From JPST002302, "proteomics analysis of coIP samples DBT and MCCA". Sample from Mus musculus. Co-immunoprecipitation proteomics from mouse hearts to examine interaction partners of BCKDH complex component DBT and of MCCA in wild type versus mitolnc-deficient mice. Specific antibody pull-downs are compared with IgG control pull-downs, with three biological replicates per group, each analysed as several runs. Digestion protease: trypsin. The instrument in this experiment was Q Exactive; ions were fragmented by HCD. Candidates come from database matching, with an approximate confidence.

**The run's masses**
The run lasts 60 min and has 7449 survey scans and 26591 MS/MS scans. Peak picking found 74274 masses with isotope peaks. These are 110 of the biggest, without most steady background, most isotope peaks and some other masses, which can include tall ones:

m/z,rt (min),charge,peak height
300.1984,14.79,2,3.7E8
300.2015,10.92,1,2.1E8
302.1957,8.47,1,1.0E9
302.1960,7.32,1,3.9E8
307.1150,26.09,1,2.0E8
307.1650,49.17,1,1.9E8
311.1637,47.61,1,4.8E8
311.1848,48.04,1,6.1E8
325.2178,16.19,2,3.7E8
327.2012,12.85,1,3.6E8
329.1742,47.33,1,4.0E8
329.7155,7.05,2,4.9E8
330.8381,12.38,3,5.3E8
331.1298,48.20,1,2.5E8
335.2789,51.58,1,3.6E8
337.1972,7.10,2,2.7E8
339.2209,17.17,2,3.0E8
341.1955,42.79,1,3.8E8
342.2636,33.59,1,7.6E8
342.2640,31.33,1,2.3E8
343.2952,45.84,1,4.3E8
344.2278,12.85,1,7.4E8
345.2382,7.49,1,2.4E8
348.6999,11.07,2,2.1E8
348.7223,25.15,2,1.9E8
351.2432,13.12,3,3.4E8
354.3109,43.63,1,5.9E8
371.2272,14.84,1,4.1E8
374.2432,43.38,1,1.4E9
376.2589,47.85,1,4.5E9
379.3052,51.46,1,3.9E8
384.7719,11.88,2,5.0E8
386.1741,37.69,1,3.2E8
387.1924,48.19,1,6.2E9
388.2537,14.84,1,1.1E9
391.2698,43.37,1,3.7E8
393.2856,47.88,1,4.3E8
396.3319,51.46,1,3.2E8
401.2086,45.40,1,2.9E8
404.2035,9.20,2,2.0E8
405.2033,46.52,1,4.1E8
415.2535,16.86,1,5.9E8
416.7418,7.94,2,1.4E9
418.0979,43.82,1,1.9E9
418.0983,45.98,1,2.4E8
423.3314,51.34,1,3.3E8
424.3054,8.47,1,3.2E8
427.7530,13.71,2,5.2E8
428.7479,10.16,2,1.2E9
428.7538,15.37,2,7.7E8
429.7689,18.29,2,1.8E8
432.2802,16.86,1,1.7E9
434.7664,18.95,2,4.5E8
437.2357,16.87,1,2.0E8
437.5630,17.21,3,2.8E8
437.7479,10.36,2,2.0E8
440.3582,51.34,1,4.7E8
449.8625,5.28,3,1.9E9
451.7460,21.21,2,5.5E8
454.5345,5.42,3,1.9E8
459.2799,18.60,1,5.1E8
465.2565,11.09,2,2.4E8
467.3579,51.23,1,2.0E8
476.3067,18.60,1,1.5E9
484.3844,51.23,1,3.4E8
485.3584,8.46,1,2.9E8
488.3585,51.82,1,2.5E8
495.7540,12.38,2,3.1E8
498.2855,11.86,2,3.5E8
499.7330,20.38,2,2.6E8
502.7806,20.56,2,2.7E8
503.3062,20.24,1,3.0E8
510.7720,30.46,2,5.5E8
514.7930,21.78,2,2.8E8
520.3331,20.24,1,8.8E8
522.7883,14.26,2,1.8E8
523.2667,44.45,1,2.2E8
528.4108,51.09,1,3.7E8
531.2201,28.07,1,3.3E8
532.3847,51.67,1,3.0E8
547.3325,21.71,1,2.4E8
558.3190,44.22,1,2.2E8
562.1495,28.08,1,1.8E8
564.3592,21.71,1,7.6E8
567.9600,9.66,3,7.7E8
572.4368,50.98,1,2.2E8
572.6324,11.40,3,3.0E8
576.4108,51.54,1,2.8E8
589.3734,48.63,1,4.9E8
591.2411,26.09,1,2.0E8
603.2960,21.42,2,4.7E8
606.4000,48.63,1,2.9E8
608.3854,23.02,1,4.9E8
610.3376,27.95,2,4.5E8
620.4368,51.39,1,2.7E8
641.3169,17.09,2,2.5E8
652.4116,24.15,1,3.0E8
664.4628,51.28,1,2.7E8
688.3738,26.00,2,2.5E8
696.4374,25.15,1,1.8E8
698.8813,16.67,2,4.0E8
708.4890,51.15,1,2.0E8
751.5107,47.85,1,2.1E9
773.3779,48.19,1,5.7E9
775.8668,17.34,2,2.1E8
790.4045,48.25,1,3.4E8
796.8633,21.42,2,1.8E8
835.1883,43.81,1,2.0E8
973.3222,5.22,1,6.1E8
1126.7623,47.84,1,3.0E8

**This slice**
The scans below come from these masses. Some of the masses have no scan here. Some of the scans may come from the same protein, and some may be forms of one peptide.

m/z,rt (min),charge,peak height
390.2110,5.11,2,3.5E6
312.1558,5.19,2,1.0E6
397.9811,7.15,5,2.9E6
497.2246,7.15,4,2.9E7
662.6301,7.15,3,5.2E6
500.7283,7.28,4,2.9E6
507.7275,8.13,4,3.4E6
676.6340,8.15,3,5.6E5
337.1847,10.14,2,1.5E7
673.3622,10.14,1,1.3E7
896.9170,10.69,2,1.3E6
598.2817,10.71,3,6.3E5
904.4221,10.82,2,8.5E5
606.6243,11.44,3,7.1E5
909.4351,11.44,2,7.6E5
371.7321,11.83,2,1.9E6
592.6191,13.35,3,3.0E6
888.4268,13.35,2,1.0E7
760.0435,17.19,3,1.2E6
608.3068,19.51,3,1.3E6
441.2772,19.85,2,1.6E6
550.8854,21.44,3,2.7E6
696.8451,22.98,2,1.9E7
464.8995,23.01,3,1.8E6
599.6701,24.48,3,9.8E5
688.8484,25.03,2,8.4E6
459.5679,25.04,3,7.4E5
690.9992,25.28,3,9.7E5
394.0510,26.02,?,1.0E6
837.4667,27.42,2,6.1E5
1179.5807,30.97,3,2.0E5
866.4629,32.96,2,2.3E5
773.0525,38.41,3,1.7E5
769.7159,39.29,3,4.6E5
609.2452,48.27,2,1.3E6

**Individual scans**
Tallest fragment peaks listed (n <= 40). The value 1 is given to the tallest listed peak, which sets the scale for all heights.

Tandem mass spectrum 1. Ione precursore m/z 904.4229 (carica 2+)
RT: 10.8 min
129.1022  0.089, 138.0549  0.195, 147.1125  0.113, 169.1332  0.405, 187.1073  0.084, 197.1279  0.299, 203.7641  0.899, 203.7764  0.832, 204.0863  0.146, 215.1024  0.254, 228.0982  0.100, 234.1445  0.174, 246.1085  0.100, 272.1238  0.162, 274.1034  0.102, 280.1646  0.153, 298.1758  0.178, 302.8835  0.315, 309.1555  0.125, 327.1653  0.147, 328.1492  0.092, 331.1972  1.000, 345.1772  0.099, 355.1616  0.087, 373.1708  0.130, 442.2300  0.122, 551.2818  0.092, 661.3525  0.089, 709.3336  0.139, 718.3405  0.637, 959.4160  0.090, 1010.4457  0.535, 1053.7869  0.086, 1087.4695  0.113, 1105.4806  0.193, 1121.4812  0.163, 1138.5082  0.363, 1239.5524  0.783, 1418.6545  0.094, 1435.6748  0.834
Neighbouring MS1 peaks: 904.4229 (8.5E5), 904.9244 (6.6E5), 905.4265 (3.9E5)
Marked peaks: 147.1125 y1, 234.1445 y2, 331.1972 y3, 661.3525 y6, 1010.4457 y9, 1138.5082 y10, 1239.5524 y11, 1435.6748 y13, 718.3405 y13++, 215.1024 b2, 272.1238 b3, 373.1708 b4, 129.1022 y1-H2O, 442.2300 y4-NH3, 1121.4812 y10-NH3, 1418.6545 y13-NH3, 709.3336 y13-H2O++, 355.1616 b4-H2O, 551.2818 b6-H2O, 187.1073 a2, 345.1772 a4, 169.1332 internal PV-CO, 197.1279 internal PV, 274.1034 internal DGT, 280.1646 internal TPV-H2O, 298.1758 internal TPV, 309.1555 internal TQP-H2O, 327.1653 internal TQP
Peptide call: VDGTPVTQGM(diox)ETTQPSK (fairly confident)
From: Anti-human Langerin 2G3 lambda chain (G0YP42)

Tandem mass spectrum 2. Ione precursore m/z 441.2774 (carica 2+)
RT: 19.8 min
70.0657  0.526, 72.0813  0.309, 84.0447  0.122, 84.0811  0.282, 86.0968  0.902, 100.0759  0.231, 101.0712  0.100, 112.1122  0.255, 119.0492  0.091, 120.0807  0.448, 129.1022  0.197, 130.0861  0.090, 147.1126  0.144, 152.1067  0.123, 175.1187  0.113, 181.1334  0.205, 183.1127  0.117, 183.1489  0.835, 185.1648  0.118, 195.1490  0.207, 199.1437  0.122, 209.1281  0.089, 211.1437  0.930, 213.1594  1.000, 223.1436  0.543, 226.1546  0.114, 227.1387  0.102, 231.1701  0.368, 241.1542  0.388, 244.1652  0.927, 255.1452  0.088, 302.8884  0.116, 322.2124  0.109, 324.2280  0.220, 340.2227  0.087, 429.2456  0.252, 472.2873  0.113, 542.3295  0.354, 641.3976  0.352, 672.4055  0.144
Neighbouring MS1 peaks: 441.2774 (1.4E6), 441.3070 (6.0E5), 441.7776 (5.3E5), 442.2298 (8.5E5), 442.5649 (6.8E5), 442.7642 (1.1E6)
Marked peaks: 147.1126 y1, 244.1652 y2, 429.2456 y4, 542.3295 y5, 641.3976 y6, 241.1542 b2, 340.2227 b3, 129.1022 y1-H2O, 130.0861 y1-NH3, 226.1546 y2-H2O, 227.1387 y2-NH3, 223.1436 b2-H2O, 322.2124 b3-H2O, 112.1122 a1, 213.1594 a2, 70.0657 P immonium, 72.0813 V immonium, 84.0447 Q-NH3 immonium, 84.0811 K-NH3 immonium, 86.0968 L/I immonium, 101.0712 Q immonium
Peptide call: (+26)-LTVLGQPK (fairly confident)
From: Anti-human Langerin 2G3 lambda chain (G0YP42)

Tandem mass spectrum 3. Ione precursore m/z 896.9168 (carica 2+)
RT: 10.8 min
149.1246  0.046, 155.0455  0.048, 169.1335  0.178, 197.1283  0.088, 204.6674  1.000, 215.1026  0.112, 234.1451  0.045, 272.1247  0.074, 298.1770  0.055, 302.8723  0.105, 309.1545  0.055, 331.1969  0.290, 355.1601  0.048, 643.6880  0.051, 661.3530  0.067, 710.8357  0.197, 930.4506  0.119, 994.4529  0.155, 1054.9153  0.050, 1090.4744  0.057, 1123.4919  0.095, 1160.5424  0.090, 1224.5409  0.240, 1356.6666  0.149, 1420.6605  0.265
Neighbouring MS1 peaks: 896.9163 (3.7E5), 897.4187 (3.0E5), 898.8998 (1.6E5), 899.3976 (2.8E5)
Against scan 1, this peptide measures about 15.01 Da lighter. Shared peaks include that scan's b2, b3, y2, y3 and y6. Moved by the same mass, divided by the ion's charge: that scan's y10 to 1123.4919, y11 to 1224.5409, y13 to 1420.6605, y13++ to 710.8357.
Marked peaks: 234.1451 y2, 331.1969 y3, 661.3530 y6, 994.4529 y9, 1123.4919 y10, 1224.5409 y11, 1420.6605 y13, 710.8357 y13++, 215.1026 b2, 272.1247 b3, 930.4506 y9-CH4SO, 1160.5424 y11-CH4SO, 1356.6666 y13-CH4SO, 355.1601 b4-H2O, 169.1335 internal PV-CO, 197.1283 internal PV, 298.1770 internal TPV
Peptide call: VDGTPVTQ(deam)GM(ox)ETTQPSK (confident)
From: Anti-human Langerin 2G3 lambda chain (G0YP42)

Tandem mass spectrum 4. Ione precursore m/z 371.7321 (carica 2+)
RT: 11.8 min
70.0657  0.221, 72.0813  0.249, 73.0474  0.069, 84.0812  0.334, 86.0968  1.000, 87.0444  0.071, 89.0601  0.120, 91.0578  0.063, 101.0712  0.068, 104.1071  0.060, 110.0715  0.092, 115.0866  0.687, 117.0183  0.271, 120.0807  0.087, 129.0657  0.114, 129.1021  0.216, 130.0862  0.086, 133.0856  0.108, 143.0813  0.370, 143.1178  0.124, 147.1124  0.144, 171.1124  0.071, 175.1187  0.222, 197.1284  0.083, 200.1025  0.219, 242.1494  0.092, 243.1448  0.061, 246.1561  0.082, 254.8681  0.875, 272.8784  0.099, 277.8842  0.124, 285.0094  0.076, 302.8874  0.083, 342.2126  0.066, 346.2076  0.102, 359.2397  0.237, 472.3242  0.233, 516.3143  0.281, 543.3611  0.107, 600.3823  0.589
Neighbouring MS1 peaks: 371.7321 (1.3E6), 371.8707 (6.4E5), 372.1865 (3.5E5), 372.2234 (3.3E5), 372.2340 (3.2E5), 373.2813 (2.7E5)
Marked peaks: 175.1187 y1, 246.1561 y2, 359.2397 y3, 472.3242 y4, 543.3611 y5, 600.3823 y6, 143.0813 b2, 200.1025 b3, 342.2126 y3-NH3, 115.0866 a2, 101.0712 internal AG-CO, 129.0657 internal AG, 242.1494 internal GAL, 86.0968 L/I immonium
Peptide call: AAGALLAR (confident)
From: Glutamate--cysteine ligase regulatory subunit (Gclm, O09172)

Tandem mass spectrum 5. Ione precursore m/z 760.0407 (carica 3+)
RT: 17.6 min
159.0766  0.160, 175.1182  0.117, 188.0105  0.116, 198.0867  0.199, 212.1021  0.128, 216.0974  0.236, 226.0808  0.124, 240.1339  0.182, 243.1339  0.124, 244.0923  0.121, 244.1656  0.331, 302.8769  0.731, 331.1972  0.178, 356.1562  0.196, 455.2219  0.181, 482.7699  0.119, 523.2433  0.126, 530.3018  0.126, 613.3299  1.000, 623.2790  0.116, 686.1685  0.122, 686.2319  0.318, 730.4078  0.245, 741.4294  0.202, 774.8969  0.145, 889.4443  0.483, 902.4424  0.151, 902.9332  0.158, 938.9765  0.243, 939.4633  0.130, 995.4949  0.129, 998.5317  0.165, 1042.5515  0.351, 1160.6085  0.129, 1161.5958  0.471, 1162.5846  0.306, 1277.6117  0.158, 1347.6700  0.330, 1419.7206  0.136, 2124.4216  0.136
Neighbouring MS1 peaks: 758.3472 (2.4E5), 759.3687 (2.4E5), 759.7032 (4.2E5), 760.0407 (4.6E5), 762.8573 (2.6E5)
Marked peaks: 244.1656 y2, 331.1972 y3, 613.3299 y6, 741.4294 y7, 1160.6085 y10, 774.8969 y13++, 889.4443 y16++, 938.9765 y17++, 159.0766 b2
Peptide call: ASQDVGTAVAW(diox)YQQKPGQSPK (tentative)
From: Immunoglobulin kappa variable 6-23 (Igkv6-23, A0A140T8N5), if the peptide is right

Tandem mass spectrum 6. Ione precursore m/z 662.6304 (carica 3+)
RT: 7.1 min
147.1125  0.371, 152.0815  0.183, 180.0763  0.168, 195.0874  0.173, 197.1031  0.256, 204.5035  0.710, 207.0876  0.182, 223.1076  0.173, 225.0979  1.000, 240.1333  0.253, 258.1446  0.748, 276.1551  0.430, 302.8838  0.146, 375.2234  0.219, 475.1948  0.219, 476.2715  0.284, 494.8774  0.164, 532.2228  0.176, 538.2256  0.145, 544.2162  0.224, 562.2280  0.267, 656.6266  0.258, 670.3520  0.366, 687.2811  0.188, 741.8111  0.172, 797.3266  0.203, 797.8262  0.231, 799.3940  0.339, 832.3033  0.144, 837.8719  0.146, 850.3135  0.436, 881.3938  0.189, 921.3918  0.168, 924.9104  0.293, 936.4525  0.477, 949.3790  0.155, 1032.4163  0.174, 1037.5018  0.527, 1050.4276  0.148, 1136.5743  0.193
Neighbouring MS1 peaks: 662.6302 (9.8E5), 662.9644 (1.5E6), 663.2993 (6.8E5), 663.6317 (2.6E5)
Marked peaks: 147.1125 y1, 276.1551 y2, 375.2234 y3, 476.2715 y4, 670.3520 y6, 799.3940 y7, 936.4525 y8, 1037.5018 y9, 1136.5743 y10, 837.8719 y14++, 881.3938 y15++, 924.9104 y16++, 225.0979 b2, 475.1948 b4, 562.2280 b5, 850.3135 b7, 949.3790 b8, 1050.4276 b9, 687.2811 b12++, 258.1446 y2-H2O, 207.0876 b2-H2O, 544.2162 b5-H2O, 832.3033 b7-H2O, 1032.4163 b9-H2O, 797.3266 b14-H2O++, 797.8262 b14-NH3++, 197.1031 a2, 921.3918 a8, 656.6266 precursor-H2O+++, 195.0874 internal GH
Peptide call: HSSYSC(cam)QVTHEGHTVEK (confident)
From: Anti-human Langerin 2G3 lambda chain (G0YP42)

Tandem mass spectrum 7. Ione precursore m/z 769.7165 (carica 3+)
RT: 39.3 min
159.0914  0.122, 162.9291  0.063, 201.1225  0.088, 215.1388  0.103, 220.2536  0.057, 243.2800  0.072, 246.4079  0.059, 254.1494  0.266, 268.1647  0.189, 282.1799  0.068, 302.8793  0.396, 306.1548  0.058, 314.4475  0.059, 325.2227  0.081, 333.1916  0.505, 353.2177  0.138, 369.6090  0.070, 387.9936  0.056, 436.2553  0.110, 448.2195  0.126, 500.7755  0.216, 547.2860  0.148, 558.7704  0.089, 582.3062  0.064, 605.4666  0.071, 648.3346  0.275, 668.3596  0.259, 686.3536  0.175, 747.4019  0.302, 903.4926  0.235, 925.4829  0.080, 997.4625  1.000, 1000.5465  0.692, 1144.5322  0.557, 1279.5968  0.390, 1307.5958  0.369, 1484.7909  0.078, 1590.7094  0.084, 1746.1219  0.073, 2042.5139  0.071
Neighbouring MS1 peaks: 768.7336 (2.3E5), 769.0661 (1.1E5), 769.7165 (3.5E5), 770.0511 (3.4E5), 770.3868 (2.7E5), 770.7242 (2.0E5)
Marked peaks: 333.1916 y2, 448.2195 y3, 547.2860 y4, 648.3346 y5, 747.4019 y6, 903.4926 y8, 1000.5465 y9, 500.7755 y9++, 582.3062 y10++, 997.4625 b9, 1144.5322 b10, 1307.5958 b11, 268.1647 b3-H2O, 1279.5968 a11, 201.1225 internal VT, 215.1388 internal TL, 254.1494 internal PGV, 353.2177 internal PGVV, 159.0914 W immonium
Peptide call: ATLVC(cam)TITDFYPGVVTVDWK + a sodium ion in place of a proton (+21.982 Da) (site open) (tentative)
From: Anti-human Langerin 2G3 lambda chain (G0YP42), if the peptide is right

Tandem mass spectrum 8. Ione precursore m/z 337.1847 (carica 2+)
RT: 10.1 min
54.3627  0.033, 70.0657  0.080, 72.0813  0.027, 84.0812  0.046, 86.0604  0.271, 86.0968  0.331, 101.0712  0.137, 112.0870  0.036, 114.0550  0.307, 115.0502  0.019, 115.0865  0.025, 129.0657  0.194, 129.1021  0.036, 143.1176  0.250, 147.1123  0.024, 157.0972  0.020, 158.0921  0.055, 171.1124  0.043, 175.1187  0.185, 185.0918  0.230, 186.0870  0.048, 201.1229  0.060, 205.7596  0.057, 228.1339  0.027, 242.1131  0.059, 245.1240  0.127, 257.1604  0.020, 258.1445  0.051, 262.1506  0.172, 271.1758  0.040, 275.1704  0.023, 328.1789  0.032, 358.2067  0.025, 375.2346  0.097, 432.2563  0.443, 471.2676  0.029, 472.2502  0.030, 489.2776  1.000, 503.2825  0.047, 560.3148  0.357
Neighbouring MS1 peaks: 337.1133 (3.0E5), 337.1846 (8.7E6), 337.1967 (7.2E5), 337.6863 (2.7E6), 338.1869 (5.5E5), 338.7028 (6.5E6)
Marked peaks: 175.1187 y1, 262.1506 y2, 432.2563 y4, 489.2776 y5, 560.3148 y6, 114.0550 b1, 185.0918 b2, 242.1131 b3, 158.0921 y1-NH3, 245.1240 y2-NH3, 471.2676 y5-H2O, 472.2502 y5-NH3, 86.0604 a1, 157.0972 a2, 328.1789 precursor-H2O++, 101.0712 internal AG-CO, 129.0657 internal AG, 143.1176 internal AV-CO, 171.1124 internal AV, 228.1339 internal GAV, 258.1445 internal AVS, 72.0813 V immonium, 112.0870 R-NH3 immonium
Peptide call: (ac)-AAGAVSR (fairly confident)
From: Reproductive homeobox 10 (Rhox10, Q4TU83)

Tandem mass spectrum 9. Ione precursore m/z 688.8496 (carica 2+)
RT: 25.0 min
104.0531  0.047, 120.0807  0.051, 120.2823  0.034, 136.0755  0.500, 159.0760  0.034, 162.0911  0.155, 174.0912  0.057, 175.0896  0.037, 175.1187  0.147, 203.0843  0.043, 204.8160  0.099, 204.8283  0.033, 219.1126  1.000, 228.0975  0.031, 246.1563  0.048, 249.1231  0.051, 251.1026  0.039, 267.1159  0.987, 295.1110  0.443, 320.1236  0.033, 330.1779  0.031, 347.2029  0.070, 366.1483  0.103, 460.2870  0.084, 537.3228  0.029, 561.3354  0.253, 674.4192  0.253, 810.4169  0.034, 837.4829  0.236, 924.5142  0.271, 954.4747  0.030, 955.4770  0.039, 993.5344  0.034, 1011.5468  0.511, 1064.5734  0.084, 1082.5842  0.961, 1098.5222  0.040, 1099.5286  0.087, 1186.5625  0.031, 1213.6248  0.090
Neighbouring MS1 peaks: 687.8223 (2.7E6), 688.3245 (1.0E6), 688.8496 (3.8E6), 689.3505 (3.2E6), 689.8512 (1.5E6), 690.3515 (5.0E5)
Marked peaks: 175.1187 y1, 246.1563 y2, 347.2029 y3, 460.2870 y4, 561.3354 y5, 674.4192 y6, 837.4829 y7, 924.5142 y8, 1011.5468 y9, 1082.5842 y10, 1213.6248 y11, 295.1110 b2, 366.1483 b3, 330.1779 y3-NH3, 993.5344 y9-H2O, 1064.5734 y10-H2O, 267.1159 a2, 159.0760 internal AS, 175.0896 internal MA-CO, 203.0843 internal MA, 251.1026 internal SY, 104.0531 M immonium, 136.0755 Y immonium
Peptide call: YMASSYLTLTAR (confident)
From: Anti-human Langerin 2G3 lambda chain (G0YP42)

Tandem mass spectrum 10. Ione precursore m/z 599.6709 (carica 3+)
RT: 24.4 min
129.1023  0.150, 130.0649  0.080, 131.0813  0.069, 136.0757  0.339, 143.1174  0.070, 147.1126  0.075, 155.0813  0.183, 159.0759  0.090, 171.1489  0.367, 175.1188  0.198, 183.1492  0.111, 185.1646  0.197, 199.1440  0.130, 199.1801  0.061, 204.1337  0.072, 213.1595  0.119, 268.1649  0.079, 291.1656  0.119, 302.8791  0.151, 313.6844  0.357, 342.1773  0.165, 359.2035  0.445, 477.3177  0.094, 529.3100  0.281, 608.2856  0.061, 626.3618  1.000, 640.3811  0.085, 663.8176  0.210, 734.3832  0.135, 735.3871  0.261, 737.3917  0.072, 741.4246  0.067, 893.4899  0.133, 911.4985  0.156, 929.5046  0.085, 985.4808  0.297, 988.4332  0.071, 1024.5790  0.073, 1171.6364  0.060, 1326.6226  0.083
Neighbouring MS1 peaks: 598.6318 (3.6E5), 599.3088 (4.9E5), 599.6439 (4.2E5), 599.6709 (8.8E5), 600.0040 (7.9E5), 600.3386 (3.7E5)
Marked peaks: 175.1188 y1, 359.2035 y3, 529.3100 y5, 626.3618 y6, 313.6844 y6++, 477.3177 b4, 640.3811 b5, 741.4246 b6, 929.5046 b8, 1171.6364 b10, 342.1773 y3-NH3, 737.3917 y7-H2O, 911.4985 b8-H2O, 1024.5790 b9-H2O, 199.1801 a2, 155.0813 internal PG, 268.1649 internal PGI, 136.0757 Y immonium
Peptide call: LLIHYTSTLQ(deam)PGIPSR (leaning) / LLIHYTSTLQPGIPSR picked at isotope +1 (doubtful)
A deamidated peptide is hard to tell from a heavier isotope of the unmodified one.
From: Immunoglobulin kappa chain variable 19-93 (Igkv19-93, A0A0G2JFZ3)

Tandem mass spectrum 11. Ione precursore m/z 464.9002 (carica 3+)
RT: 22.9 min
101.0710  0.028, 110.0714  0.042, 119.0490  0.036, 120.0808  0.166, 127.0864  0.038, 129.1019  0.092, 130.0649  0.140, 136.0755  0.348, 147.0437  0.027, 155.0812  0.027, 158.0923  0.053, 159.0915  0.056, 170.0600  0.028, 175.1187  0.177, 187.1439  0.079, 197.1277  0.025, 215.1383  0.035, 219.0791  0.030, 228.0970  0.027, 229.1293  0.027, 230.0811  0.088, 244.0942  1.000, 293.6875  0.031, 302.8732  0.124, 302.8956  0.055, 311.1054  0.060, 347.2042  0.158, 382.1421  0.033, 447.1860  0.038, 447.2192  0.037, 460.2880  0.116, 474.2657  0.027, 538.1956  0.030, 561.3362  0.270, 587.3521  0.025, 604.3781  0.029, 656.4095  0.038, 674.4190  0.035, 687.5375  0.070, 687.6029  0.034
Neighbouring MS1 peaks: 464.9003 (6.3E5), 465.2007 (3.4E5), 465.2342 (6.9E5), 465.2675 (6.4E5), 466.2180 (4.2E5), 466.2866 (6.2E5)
Compared with scan 9, the neutral mass is about 15.99 Da heavier. Recurring here: scan 9's y1, y3, y4, y5 and y6. Moved by the same mass: scan 9's b2 to 311.1054, b3 to 382.1421.
Marked peaks: 175.1187 y1, 347.2042 y3, 460.2880 y4, 561.3362 y5, 674.4190 y6, 311.1054 b2, 382.1421 b3, 158.0923 y1-NH3, 229.1293 y2-NH3, 656.4095 y6-H2O, 538.1956 b5-H2O, 136.0755 Y immonium
Peptide call: YM(ox)ASSYLTLTAR (confident)
From: Anti-human Langerin 2G3 lambda chain (G0YP42)

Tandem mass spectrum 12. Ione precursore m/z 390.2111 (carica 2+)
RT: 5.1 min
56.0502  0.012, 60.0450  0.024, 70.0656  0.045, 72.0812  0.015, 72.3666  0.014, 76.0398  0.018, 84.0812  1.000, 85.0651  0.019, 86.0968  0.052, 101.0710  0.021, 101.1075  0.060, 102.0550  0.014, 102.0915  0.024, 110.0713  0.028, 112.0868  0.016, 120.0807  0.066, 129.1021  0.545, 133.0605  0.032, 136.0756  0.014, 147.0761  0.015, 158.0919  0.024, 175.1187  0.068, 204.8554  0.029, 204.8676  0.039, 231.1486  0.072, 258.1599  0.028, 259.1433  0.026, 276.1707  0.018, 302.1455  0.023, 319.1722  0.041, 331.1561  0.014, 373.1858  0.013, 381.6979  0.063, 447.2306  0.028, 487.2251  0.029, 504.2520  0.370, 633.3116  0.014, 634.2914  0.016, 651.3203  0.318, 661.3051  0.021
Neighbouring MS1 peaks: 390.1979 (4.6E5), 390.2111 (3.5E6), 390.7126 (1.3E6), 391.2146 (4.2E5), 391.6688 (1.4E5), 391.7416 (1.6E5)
Marked peaks: 175.1187 y1, 319.1722 y3, 447.2306 y4, 504.2520 y5, 651.3203 y6, 276.1707 b2, 158.0919 y1-NH3, 302.1455 y3-NH3, 487.2251 y5-NH3, 633.3116 y6-H2O, 634.2914 y6-NH3, 258.1599 b2-H2O, 259.1433 b2-NH3, 101.1075 a1, 381.6979 precursor-NH3++, 60.0450 S immonium, 84.0812 K-NH3 immonium, 101.0710 Q immonium, 112.0868 R-NH3 immonium, 120.0807 F immonium
Peptide call: KFGQGSR (confident)
From: Small ribosomal subunit protein uS14 (Rps29, P62274)

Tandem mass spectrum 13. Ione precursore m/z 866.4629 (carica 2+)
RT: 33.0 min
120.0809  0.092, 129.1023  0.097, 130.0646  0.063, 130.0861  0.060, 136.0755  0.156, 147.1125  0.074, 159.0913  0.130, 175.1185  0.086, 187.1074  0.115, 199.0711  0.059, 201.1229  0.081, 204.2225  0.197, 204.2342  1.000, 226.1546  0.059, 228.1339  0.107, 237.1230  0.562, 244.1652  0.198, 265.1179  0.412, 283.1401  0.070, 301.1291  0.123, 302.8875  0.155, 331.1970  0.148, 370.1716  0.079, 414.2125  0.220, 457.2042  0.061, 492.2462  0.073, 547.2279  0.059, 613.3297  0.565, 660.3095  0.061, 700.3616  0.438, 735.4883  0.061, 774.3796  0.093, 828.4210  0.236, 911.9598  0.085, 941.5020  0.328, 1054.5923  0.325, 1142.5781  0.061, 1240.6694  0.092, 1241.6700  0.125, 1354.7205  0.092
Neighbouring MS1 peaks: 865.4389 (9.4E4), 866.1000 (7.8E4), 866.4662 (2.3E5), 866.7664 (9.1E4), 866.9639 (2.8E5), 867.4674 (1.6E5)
Marked peaks: 147.1125 y1, 244.1652 y2, 331.1970 y3, 613.3297 y6, 700.3616 y7, 828.4210 y8, 941.5020 y9, 1054.5923 y10, 1240.6694 y11, 1354.7205 y12, 265.1179 b2, 492.2462 b4, 129.1023 y1-H2O, 130.0861 y1-NH3, 226.1546 y2-H2O, 660.3095 b5-H2O, 774.3796 b6-NH3, 237.1230 a2, 228.1339 internal LN, 283.1401 internal PGQ, 301.1291 internal NW, 370.1716 internal QSPG, 414.2125 internal LNW, 136.0755 Y immonium, 159.0913 W immonium, 1241.6700 y11 iso1
Peptide call: TYLNWLLQSPGQSPK (leaning)

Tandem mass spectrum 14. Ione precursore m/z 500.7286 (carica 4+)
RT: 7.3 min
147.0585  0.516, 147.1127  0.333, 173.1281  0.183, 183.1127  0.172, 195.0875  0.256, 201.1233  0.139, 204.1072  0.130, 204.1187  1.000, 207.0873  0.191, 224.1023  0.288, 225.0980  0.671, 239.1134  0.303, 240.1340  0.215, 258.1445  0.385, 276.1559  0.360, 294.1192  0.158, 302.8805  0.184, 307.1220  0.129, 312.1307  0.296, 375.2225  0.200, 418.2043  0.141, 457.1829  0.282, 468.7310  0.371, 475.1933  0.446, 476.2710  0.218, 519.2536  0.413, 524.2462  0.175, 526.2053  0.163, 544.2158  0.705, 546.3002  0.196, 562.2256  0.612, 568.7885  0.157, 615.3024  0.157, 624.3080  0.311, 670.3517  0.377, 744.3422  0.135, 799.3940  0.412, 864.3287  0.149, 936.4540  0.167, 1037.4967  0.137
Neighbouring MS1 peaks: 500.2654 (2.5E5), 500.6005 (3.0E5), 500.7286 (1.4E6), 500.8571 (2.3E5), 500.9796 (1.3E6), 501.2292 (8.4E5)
Relative to scan 6, this peptide measures about 14.02 Da heavier. Recurring here: that scan's y1, y2, y3, y4, y6, y7, y8 and y9. Moved by the same mass: that scan's b7 to 864.3287.
Marked peaks: 147.1127 y1, 276.1559 y2, 375.2225 y3, 476.2710 y4, 670.3517 y6, 799.3940 y7, 936.4540 y8, 468.7310 y8++, 1037.4967 y9, 519.2536 y9++, 568.7885 y10++, 225.0980 b2, 312.1307 b3, 475.1933 b4, 562.2256 b5, 864.3287 b7, 258.1445 y2-H2O, 624.3080 y11-NH3++, 207.0873 b2-H2O, 294.1192 b3-H2O, 457.1829 b4-H2O, 544.2158 b5-H2O, 173.1281 internal VT-CO, 183.1127 internal VT-H2O, 195.0875 internal GH, 201.1233 internal VT, 239.1134 internal TH
Peptide call: HSSYSC(pam)QVTHEGHTVEK (leaning)
From: Anti-human Langerin 2G3 lambda chain (G0YP42), if the peptide is right

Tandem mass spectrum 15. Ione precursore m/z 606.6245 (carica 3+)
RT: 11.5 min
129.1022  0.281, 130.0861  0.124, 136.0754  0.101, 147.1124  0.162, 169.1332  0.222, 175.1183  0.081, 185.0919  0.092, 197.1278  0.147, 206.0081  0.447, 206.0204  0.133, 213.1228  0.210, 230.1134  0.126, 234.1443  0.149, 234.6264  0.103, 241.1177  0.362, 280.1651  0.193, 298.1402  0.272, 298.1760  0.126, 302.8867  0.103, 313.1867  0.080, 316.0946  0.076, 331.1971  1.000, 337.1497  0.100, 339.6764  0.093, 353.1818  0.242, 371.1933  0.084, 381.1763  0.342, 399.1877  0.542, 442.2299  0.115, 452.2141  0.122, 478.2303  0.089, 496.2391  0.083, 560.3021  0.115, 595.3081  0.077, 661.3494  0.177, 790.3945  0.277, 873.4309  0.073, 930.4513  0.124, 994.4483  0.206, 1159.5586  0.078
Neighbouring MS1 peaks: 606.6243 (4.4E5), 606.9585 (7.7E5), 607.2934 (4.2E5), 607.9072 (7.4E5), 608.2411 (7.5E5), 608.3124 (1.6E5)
Relative to scan 3, the neutral mass is about 25.03 Da heavier. The peaks in common include scan 3's y2, y3, y6 and y9.
Marked peaks: 147.1124 y1, 234.1443 y2, 331.1971 y3, 560.3021 y5, 661.3494 y6, 790.3945 y7, 994.4483 y9, 241.1177 b2, 298.1402 b3, 399.1877 b4, 496.2391 b5, 595.3081 b6, 129.1022 y1-H2O, 130.0861 y1-NH3, 313.1867 y3-H2O, 442.2299 y4-NH3, 873.4309 y8-CH4SO, 930.4513 y9-CH4SO, 1159.5586 y11-CH4SO, 381.1763 b4-H2O, 478.2303 b5-H2O, 213.1228 a2, 371.1933 a4, 169.1332 internal PV-CO, 185.0919 internal PS, 197.1278 internal PV, 230.1134 internal TQ, 280.1651 internal TPV-H2O, 298.1760 internal TPV
Peptide call: (+26)-VDGTPVTQGM(ox)ETTQPSK (fairly confident)
From: Anti-human Langerin 2G3 lambda chain (G0YP42)

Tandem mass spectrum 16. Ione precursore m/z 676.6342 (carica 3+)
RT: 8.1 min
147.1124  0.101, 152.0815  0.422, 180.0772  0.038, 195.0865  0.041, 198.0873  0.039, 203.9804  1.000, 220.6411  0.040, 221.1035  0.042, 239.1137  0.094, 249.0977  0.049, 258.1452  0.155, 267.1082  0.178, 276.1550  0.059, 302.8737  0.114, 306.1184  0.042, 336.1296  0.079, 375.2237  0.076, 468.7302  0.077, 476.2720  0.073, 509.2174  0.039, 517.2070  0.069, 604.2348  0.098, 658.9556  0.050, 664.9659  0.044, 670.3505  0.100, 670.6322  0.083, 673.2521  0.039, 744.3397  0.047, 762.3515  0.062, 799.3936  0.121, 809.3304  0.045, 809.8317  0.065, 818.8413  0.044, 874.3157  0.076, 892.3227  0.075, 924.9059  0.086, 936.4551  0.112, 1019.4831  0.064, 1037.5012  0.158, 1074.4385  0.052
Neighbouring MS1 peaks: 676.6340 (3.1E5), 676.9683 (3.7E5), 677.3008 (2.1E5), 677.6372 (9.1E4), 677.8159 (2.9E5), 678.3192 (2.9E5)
Relative to scan 6, the neutral mass is about 42.01 Da heavier. The peaks in common include that scan's y2, y3, y4, y6, y7, y8, y9 and y16++. Shifted by that mass: scan 6's b2 to 267.1082, b4 to 517.2070, b5 to 604.2348, b7 to 892.3227.
Marked peaks: 147.1124 y1, 276.1550 y2, 375.2237 y3, 476.2720 y4, 670.3505 y6, 799.3936 y7, 936.4551 y8, 468.7302 y8++, 1037.5012 y9, 924.9059 y16++, 180.0772 b1, 267.1082 b2, 517.2070 b4, 604.2348 b5, 892.3227 b7, 258.1452 y2-H2O, 1019.4831 y9-H2O, 249.0977 b2-H2O, 336.1296 b3-H2O, 874.3157 b7-H2O, 1074.4385 b9-H2O, 152.0815 a1, 239.1137 a2, 670.6322 precursor-H2O+++, 195.0865 internal GH
Peptide call: (ac)-HSSYSC(cam)QVTHEGHTVEK (fairly confident)
From: Anti-human Langerin 2G3 lambda chain (G0YP42)

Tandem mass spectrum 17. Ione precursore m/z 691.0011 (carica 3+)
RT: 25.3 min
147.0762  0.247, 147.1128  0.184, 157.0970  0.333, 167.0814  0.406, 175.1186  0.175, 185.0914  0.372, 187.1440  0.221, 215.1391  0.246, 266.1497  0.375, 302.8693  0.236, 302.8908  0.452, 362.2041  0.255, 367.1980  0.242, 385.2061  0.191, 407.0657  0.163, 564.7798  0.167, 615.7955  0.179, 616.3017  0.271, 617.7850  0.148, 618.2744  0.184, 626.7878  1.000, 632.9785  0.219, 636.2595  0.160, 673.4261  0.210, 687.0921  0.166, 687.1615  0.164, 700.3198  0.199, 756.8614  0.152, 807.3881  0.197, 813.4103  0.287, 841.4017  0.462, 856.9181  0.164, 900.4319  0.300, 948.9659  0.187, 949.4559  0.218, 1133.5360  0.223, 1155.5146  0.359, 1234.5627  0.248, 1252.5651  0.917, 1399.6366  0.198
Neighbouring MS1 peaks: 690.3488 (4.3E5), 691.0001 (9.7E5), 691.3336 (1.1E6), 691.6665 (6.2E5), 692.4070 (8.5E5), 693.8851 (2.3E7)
Marked peaks: 147.1128 y1, 362.2041 y3, 1155.5146 y10, 1252.5651 y11, 626.7878 y11++, 1399.6366 y12, 700.3198 y12++, 756.8614 y13++, 807.3881 y14++, 856.9181 y15++, 900.4319 y16++, 948.9659 y17++, 632.9785 y17+++, 1234.5627 y11-H2O, 617.7850 y11-H2O++, 618.2744 y11-NH3++, 147.0762 a2, 157.0970 internal SP-CO, 167.0814 internal SP-H2O, 185.0914 internal SP, 187.1440 internal TL-CO, 215.1391 internal TL, 385.2061 internal PSVT
Peptide call: SSPSVTLFPPSSEELETNK with a sodium ion in place of a proton (+21.982 Da) (unlocalised) (fairly confident)
From: Anti-human Langerin 2G3 lambda chain (G0YP42)

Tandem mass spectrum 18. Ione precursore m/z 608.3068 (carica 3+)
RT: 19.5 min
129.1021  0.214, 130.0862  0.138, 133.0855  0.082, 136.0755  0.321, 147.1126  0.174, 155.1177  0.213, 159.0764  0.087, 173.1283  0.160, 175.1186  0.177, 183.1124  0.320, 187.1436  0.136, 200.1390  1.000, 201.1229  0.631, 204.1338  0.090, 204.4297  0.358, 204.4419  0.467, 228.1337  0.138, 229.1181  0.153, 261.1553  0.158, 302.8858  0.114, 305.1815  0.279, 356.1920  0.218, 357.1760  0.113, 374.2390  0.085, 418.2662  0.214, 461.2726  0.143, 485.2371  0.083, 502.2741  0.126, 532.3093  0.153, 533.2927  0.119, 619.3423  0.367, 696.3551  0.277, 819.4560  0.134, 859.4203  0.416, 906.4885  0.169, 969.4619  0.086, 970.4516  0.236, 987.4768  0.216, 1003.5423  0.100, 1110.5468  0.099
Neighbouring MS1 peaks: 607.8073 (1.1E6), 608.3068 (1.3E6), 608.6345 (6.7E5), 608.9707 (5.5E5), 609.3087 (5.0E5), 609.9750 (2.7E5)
Marked peaks: 147.1126 y1, 204.1338 y2, 261.1553 y3, 374.2390 y4, 461.2726 y5, 532.3093 y6, 619.3423 y7, 819.4560 y9, 906.4885 y10, 1003.5423 y11, 502.2741 y11++, 229.1181 b2, 357.1760 b3, 129.1021 y1-H2O, 130.0862 y1-NH3, 201.1229 a2, 228.1337 internal LGG
Peptide call: DIQM(ox)TQSPSSLSASLGGK (fairly confident)
From: Immunoglobulin kappa chain variable 19-93 (Igkv19-93, A0A0G2JFZ3)

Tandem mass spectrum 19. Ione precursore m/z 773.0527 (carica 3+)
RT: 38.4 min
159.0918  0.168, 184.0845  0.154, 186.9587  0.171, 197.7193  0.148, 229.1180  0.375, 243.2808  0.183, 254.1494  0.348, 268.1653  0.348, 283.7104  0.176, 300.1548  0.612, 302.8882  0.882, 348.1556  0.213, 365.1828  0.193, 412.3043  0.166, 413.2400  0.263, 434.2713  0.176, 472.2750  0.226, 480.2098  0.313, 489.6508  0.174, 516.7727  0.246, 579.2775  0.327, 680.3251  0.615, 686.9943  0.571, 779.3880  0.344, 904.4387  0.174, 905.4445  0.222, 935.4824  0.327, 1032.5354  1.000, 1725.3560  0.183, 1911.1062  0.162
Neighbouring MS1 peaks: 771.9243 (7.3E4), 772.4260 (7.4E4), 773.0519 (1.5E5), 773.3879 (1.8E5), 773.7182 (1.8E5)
Marked peaks: 365.1828 y2, 480.2098 y3, 579.2775 y4, 680.3251 y5, 779.3880 y6, 935.4824 y8, 1032.5354 y9, 516.7727 y9++, 348.1556 y2-NH3, 268.1653 b3-H2O, 254.1494 internal PGV, 159.0918 W immonium
Peptide call: ATLVC(cam)TITDFYPGVVTVDW(diox)K (tentative)
From: Anti-human Langerin 2G3 lambda chain (G0YP42), if the peptide is right

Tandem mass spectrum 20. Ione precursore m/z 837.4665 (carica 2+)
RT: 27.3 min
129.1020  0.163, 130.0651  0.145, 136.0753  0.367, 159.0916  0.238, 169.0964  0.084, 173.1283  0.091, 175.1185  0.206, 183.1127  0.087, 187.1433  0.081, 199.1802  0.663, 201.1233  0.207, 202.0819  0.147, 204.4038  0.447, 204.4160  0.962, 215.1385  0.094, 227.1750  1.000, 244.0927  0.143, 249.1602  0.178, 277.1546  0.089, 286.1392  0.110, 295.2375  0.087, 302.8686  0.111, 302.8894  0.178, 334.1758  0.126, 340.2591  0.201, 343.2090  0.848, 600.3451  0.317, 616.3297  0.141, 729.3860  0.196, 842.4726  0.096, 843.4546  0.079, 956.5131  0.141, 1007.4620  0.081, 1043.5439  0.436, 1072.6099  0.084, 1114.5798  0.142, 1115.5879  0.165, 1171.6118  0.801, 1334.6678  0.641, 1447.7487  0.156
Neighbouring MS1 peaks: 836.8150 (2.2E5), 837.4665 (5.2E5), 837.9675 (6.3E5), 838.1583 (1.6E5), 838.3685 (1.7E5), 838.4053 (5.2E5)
Marked peaks: 175.1185 y1, 343.2090 y3, 600.3451 y6, 729.3860 y7, 842.4726 y8, 956.5131 y9, 1043.5439 y10, 1114.5798 y11, 1171.6118 y12, 1334.6678 y13, 1447.7487 y14, 227.1750 b2, 340.2591 b3, 199.1802 a2, 169.0964 internal PA, 202.0819 internal SN, 249.1602 internal IY-CO, 277.1546 internal IY, 334.1758 internal IYG, 136.0753 Y immonium, 1115.5879 y11 iso1
Peptide call: LLIYGASNLESGIPAR (leaning)

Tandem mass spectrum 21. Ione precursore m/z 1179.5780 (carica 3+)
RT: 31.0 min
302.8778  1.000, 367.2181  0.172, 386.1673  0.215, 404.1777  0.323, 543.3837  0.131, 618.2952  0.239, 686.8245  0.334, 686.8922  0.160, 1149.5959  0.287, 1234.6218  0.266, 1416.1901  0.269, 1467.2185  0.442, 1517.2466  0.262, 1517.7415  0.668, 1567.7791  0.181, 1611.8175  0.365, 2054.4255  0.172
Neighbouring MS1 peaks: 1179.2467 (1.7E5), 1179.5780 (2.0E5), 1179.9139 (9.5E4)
Marked peaks: 618.2952 y6, 1149.5959 y11, 1611.8175 y15, 1234.6218 y22++, 1467.2185 y26++, 1517.7415 y27++, 404.1777 b5, 1517.2466 b29++, 1567.7791 b30++, 386.1673 b5-H2O
Peptide call: SSTGAVTTSNYANWVQ(deam)EKPDHLFTGLIGGTNNR (doubtful) / SSTGAVTTSNYAN(deam)WVQEKPDHLFTGLIGGTNNR (doubtful) / SSTGAVTTSNYANWVQEKPDHLFTGLIGGTNNR picked at isotope +1 (doubtful)
From: Anti-human Langerin 2G3 lambda chain (G0YP42), if the peptide is right

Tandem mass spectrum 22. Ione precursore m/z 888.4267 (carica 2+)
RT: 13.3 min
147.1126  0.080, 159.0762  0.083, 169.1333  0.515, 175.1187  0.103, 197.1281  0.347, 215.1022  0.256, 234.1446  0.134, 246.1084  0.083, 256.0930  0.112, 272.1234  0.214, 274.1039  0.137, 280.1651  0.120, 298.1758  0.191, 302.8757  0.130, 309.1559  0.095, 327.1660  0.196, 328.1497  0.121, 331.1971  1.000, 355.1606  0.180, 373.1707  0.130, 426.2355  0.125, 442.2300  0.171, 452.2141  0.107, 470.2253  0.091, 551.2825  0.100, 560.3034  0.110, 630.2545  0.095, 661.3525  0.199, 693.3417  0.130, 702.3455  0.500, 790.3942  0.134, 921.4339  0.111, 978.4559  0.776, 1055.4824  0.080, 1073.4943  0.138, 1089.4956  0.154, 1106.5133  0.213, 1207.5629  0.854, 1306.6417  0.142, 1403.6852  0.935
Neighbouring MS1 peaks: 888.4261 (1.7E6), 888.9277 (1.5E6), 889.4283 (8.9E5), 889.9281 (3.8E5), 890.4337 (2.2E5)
Relative to scan 1, this peptide measures about 31.99 Da lighter. Shared peaks include scan 1's b2, b3, b4, y1, y2, y3 and y6. Moved by the same mass, divided by the ion's charge: that scan's y9 to 978.4559, y10 to 1106.5133, y11 to 1207.5629, y13 to 1403.6852, y13++ to 702.3455.
Marked peaks: 147.1126 y1, 234.1446 y2, 331.1971 y3, 560.3034 y5, 661.3525 y6, 790.3942 y7, 921.4339 y8, 978.4559 y9, 1106.5133 y10, 1207.5629 y11, 1403.6852 y13, 702.3455 y13++, 215.1022 b2, 272.1234 b3, 373.1707 b4, 470.2253 b5, 442.2300 y4-NH3, 1089.4956 y10-NH3, 693.3417 y13-H2O++, 355.1606 b4-H2O, 452.2141 b5-H2O, 551.2825 b6-H2O, 159.0762 internal GT, 169.1333 internal PV-CO, 197.1281 internal PV, 256.0930 internal DGT-H2O, 274.1039 internal DGT, 280.1651 internal TPV-H2O, 298.1758 internal TPV, 309.1559 internal TQP-H2O, 327.1660 internal TQP, 426.2355 internal PVTQ
Peptide call: VDGTPVTQGMETTQPSK (confident)
From: Anti-human Langerin 2G3 lambda chain (G0YP42)

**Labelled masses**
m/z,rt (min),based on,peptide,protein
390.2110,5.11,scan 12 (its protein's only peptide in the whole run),KFGQGSR,Rps29 (rests on one peptide)
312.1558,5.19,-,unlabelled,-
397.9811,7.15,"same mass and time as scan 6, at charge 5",HSSYSC(cam)QVTHEGHTVEK,Anti-human Langerin 2G3 lambda chain (G0YP42)
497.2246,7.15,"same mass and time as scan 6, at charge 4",HSSYSC(cam)QVTHEGHTVEK,Anti-human Langerin 2G3 lambda chain (G0YP42)
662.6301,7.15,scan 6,HSSYSC(cam)QVTHEGHTVEK,Anti-human Langerin 2G3 lambda chain (G0YP42)
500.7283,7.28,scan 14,HSSYSC(pam)QVTHEGHTVEK (uncertain),"Anti-human Langerin 2G3 lambda chain (G0YP42), if the peptide is right"
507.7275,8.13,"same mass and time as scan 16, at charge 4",(ac)-HSSYSC(cam)QVTHEGHTVEK,Anti-human Langerin 2G3 lambda chain (G0YP42)
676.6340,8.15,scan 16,(ac)-HSSYSC(cam)QVTHEGHTVEK,Anti-human Langerin 2G3 lambda chain (G0YP42)
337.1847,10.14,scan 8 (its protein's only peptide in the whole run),(ac)-AAGAVSR,Rhox10 (rests on one peptide)
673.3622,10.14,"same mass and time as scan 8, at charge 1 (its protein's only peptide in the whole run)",(ac)-AAGAVSR,Rhox10 (rests on one peptide)
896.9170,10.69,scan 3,VDGTPVTQ(deam)GM(ox)ETTQPSK,Anti-human Langerin 2G3 lambda chain (G0YP42)
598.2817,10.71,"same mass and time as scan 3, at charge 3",VDGTPVTQ(deam)GM(ox)ETTQPSK,Anti-human Langerin 2G3 lambda chain (G0YP42)
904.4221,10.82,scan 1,VDGTPVTQGM(diox)ETTQPSK,Anti-human Langerin 2G3 lambda chain (G0YP42)
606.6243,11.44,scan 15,(+26)-VDGTPVTQGM(ox)ETTQPSK,Anti-human Langerin 2G3 lambda chain (G0YP42)
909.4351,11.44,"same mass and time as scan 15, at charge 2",(+26)-VDGTPVTQGM(ox)ETTQPSK,Anti-human Langerin 2G3 lambda chain (G0YP42)
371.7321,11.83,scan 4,AAGALLAR,Gclm
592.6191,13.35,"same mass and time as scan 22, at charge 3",VDGTPVTQGMETTQPSK,Anti-human Langerin 2G3 lambda chain (G0YP42)
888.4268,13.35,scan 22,VDGTPVTQGMETTQPSK,Anti-human Langerin 2G3 lambda chain (G0YP42)
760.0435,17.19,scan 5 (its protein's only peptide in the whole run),ASQDVGTAVAW(diox)YQQKPGQSPK (only a guess),"Igkv6-23, if the peptide is right (rests on one peptide)"
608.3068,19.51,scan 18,DIQM(ox)TQSPSSLSASLGGK,Igkv19-93
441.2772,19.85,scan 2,(+26)-LTVLGQPK,Anti-human Langerin 2G3 lambda chain (G0YP42)
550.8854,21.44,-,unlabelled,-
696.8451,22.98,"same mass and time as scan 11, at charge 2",YM(ox)ASSYLTLTAR,Anti-human Langerin 2G3 lambda chain (G0YP42)
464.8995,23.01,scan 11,YM(ox)ASSYLTLTAR,Anti-human Langerin 2G3 lambda chain (G0YP42)
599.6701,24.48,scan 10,LLIHYTSTLQ(deam)PGIPSR (uncertain),Igkv19-93
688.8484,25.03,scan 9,YMASSYLTLTAR,Anti-human Langerin 2G3 lambda chain (G0YP42)
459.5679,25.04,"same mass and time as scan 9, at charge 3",YMASSYLTLTAR,Anti-human Langerin 2G3 lambda chain (G0YP42)
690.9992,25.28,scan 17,SSPSVTLFPPSSEELETNK with a sodium ion in place of a proton (+21.982 Da); the site is not settled,Anti-human Langerin 2G3 lambda chain (G0YP42)
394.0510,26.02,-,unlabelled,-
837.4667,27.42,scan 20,LLIYGASNLESGIPAR (uncertain),-
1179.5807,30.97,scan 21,SSTGAVTTSNYANWVQ(deam)EKPDHLFTGLIGGTNNR (only a guess),"Anti-human Langerin 2G3 lambda chain (G0YP42), if the peptide is right"
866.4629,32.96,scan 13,TYLNWLLQSPGQSPK (uncertain),-
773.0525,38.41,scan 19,ATLVC(cam)TITDFYPGVVTVDW(diox)K (only a guess),"Anti-human Langerin 2G3 lambda chain (G0YP42), if the peptide is right"
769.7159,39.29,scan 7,"ATLVC(cam)TITDFYPGVVTVDWK plus a sodium ion in place of a proton (+21.982 Da), site not determined (only a guess)","Anti-human Langerin 2G3 lambda chain (G0YP42), if the peptide is right"
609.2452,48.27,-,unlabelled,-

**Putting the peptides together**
- Scans 1, 2, 3, 6, 9, 11, 15, 16, 17 and 22: 5 peptides of Anti-human Langerin 2G3 lambda chain (G0YP42). These scans cover residues 125-151, 172-188, 194-205 and 210-226 of its 234 residues. Scans 7, 14, 19 and 21 may belong here too.
- Scans 10 and 18: 2 peptides of Immunoglobulin kappa chain variable 19-93 (Igkv19-93, A0A0G2JFZ3). These scans cover residues 21-38 and 66-81 of its 115 residues.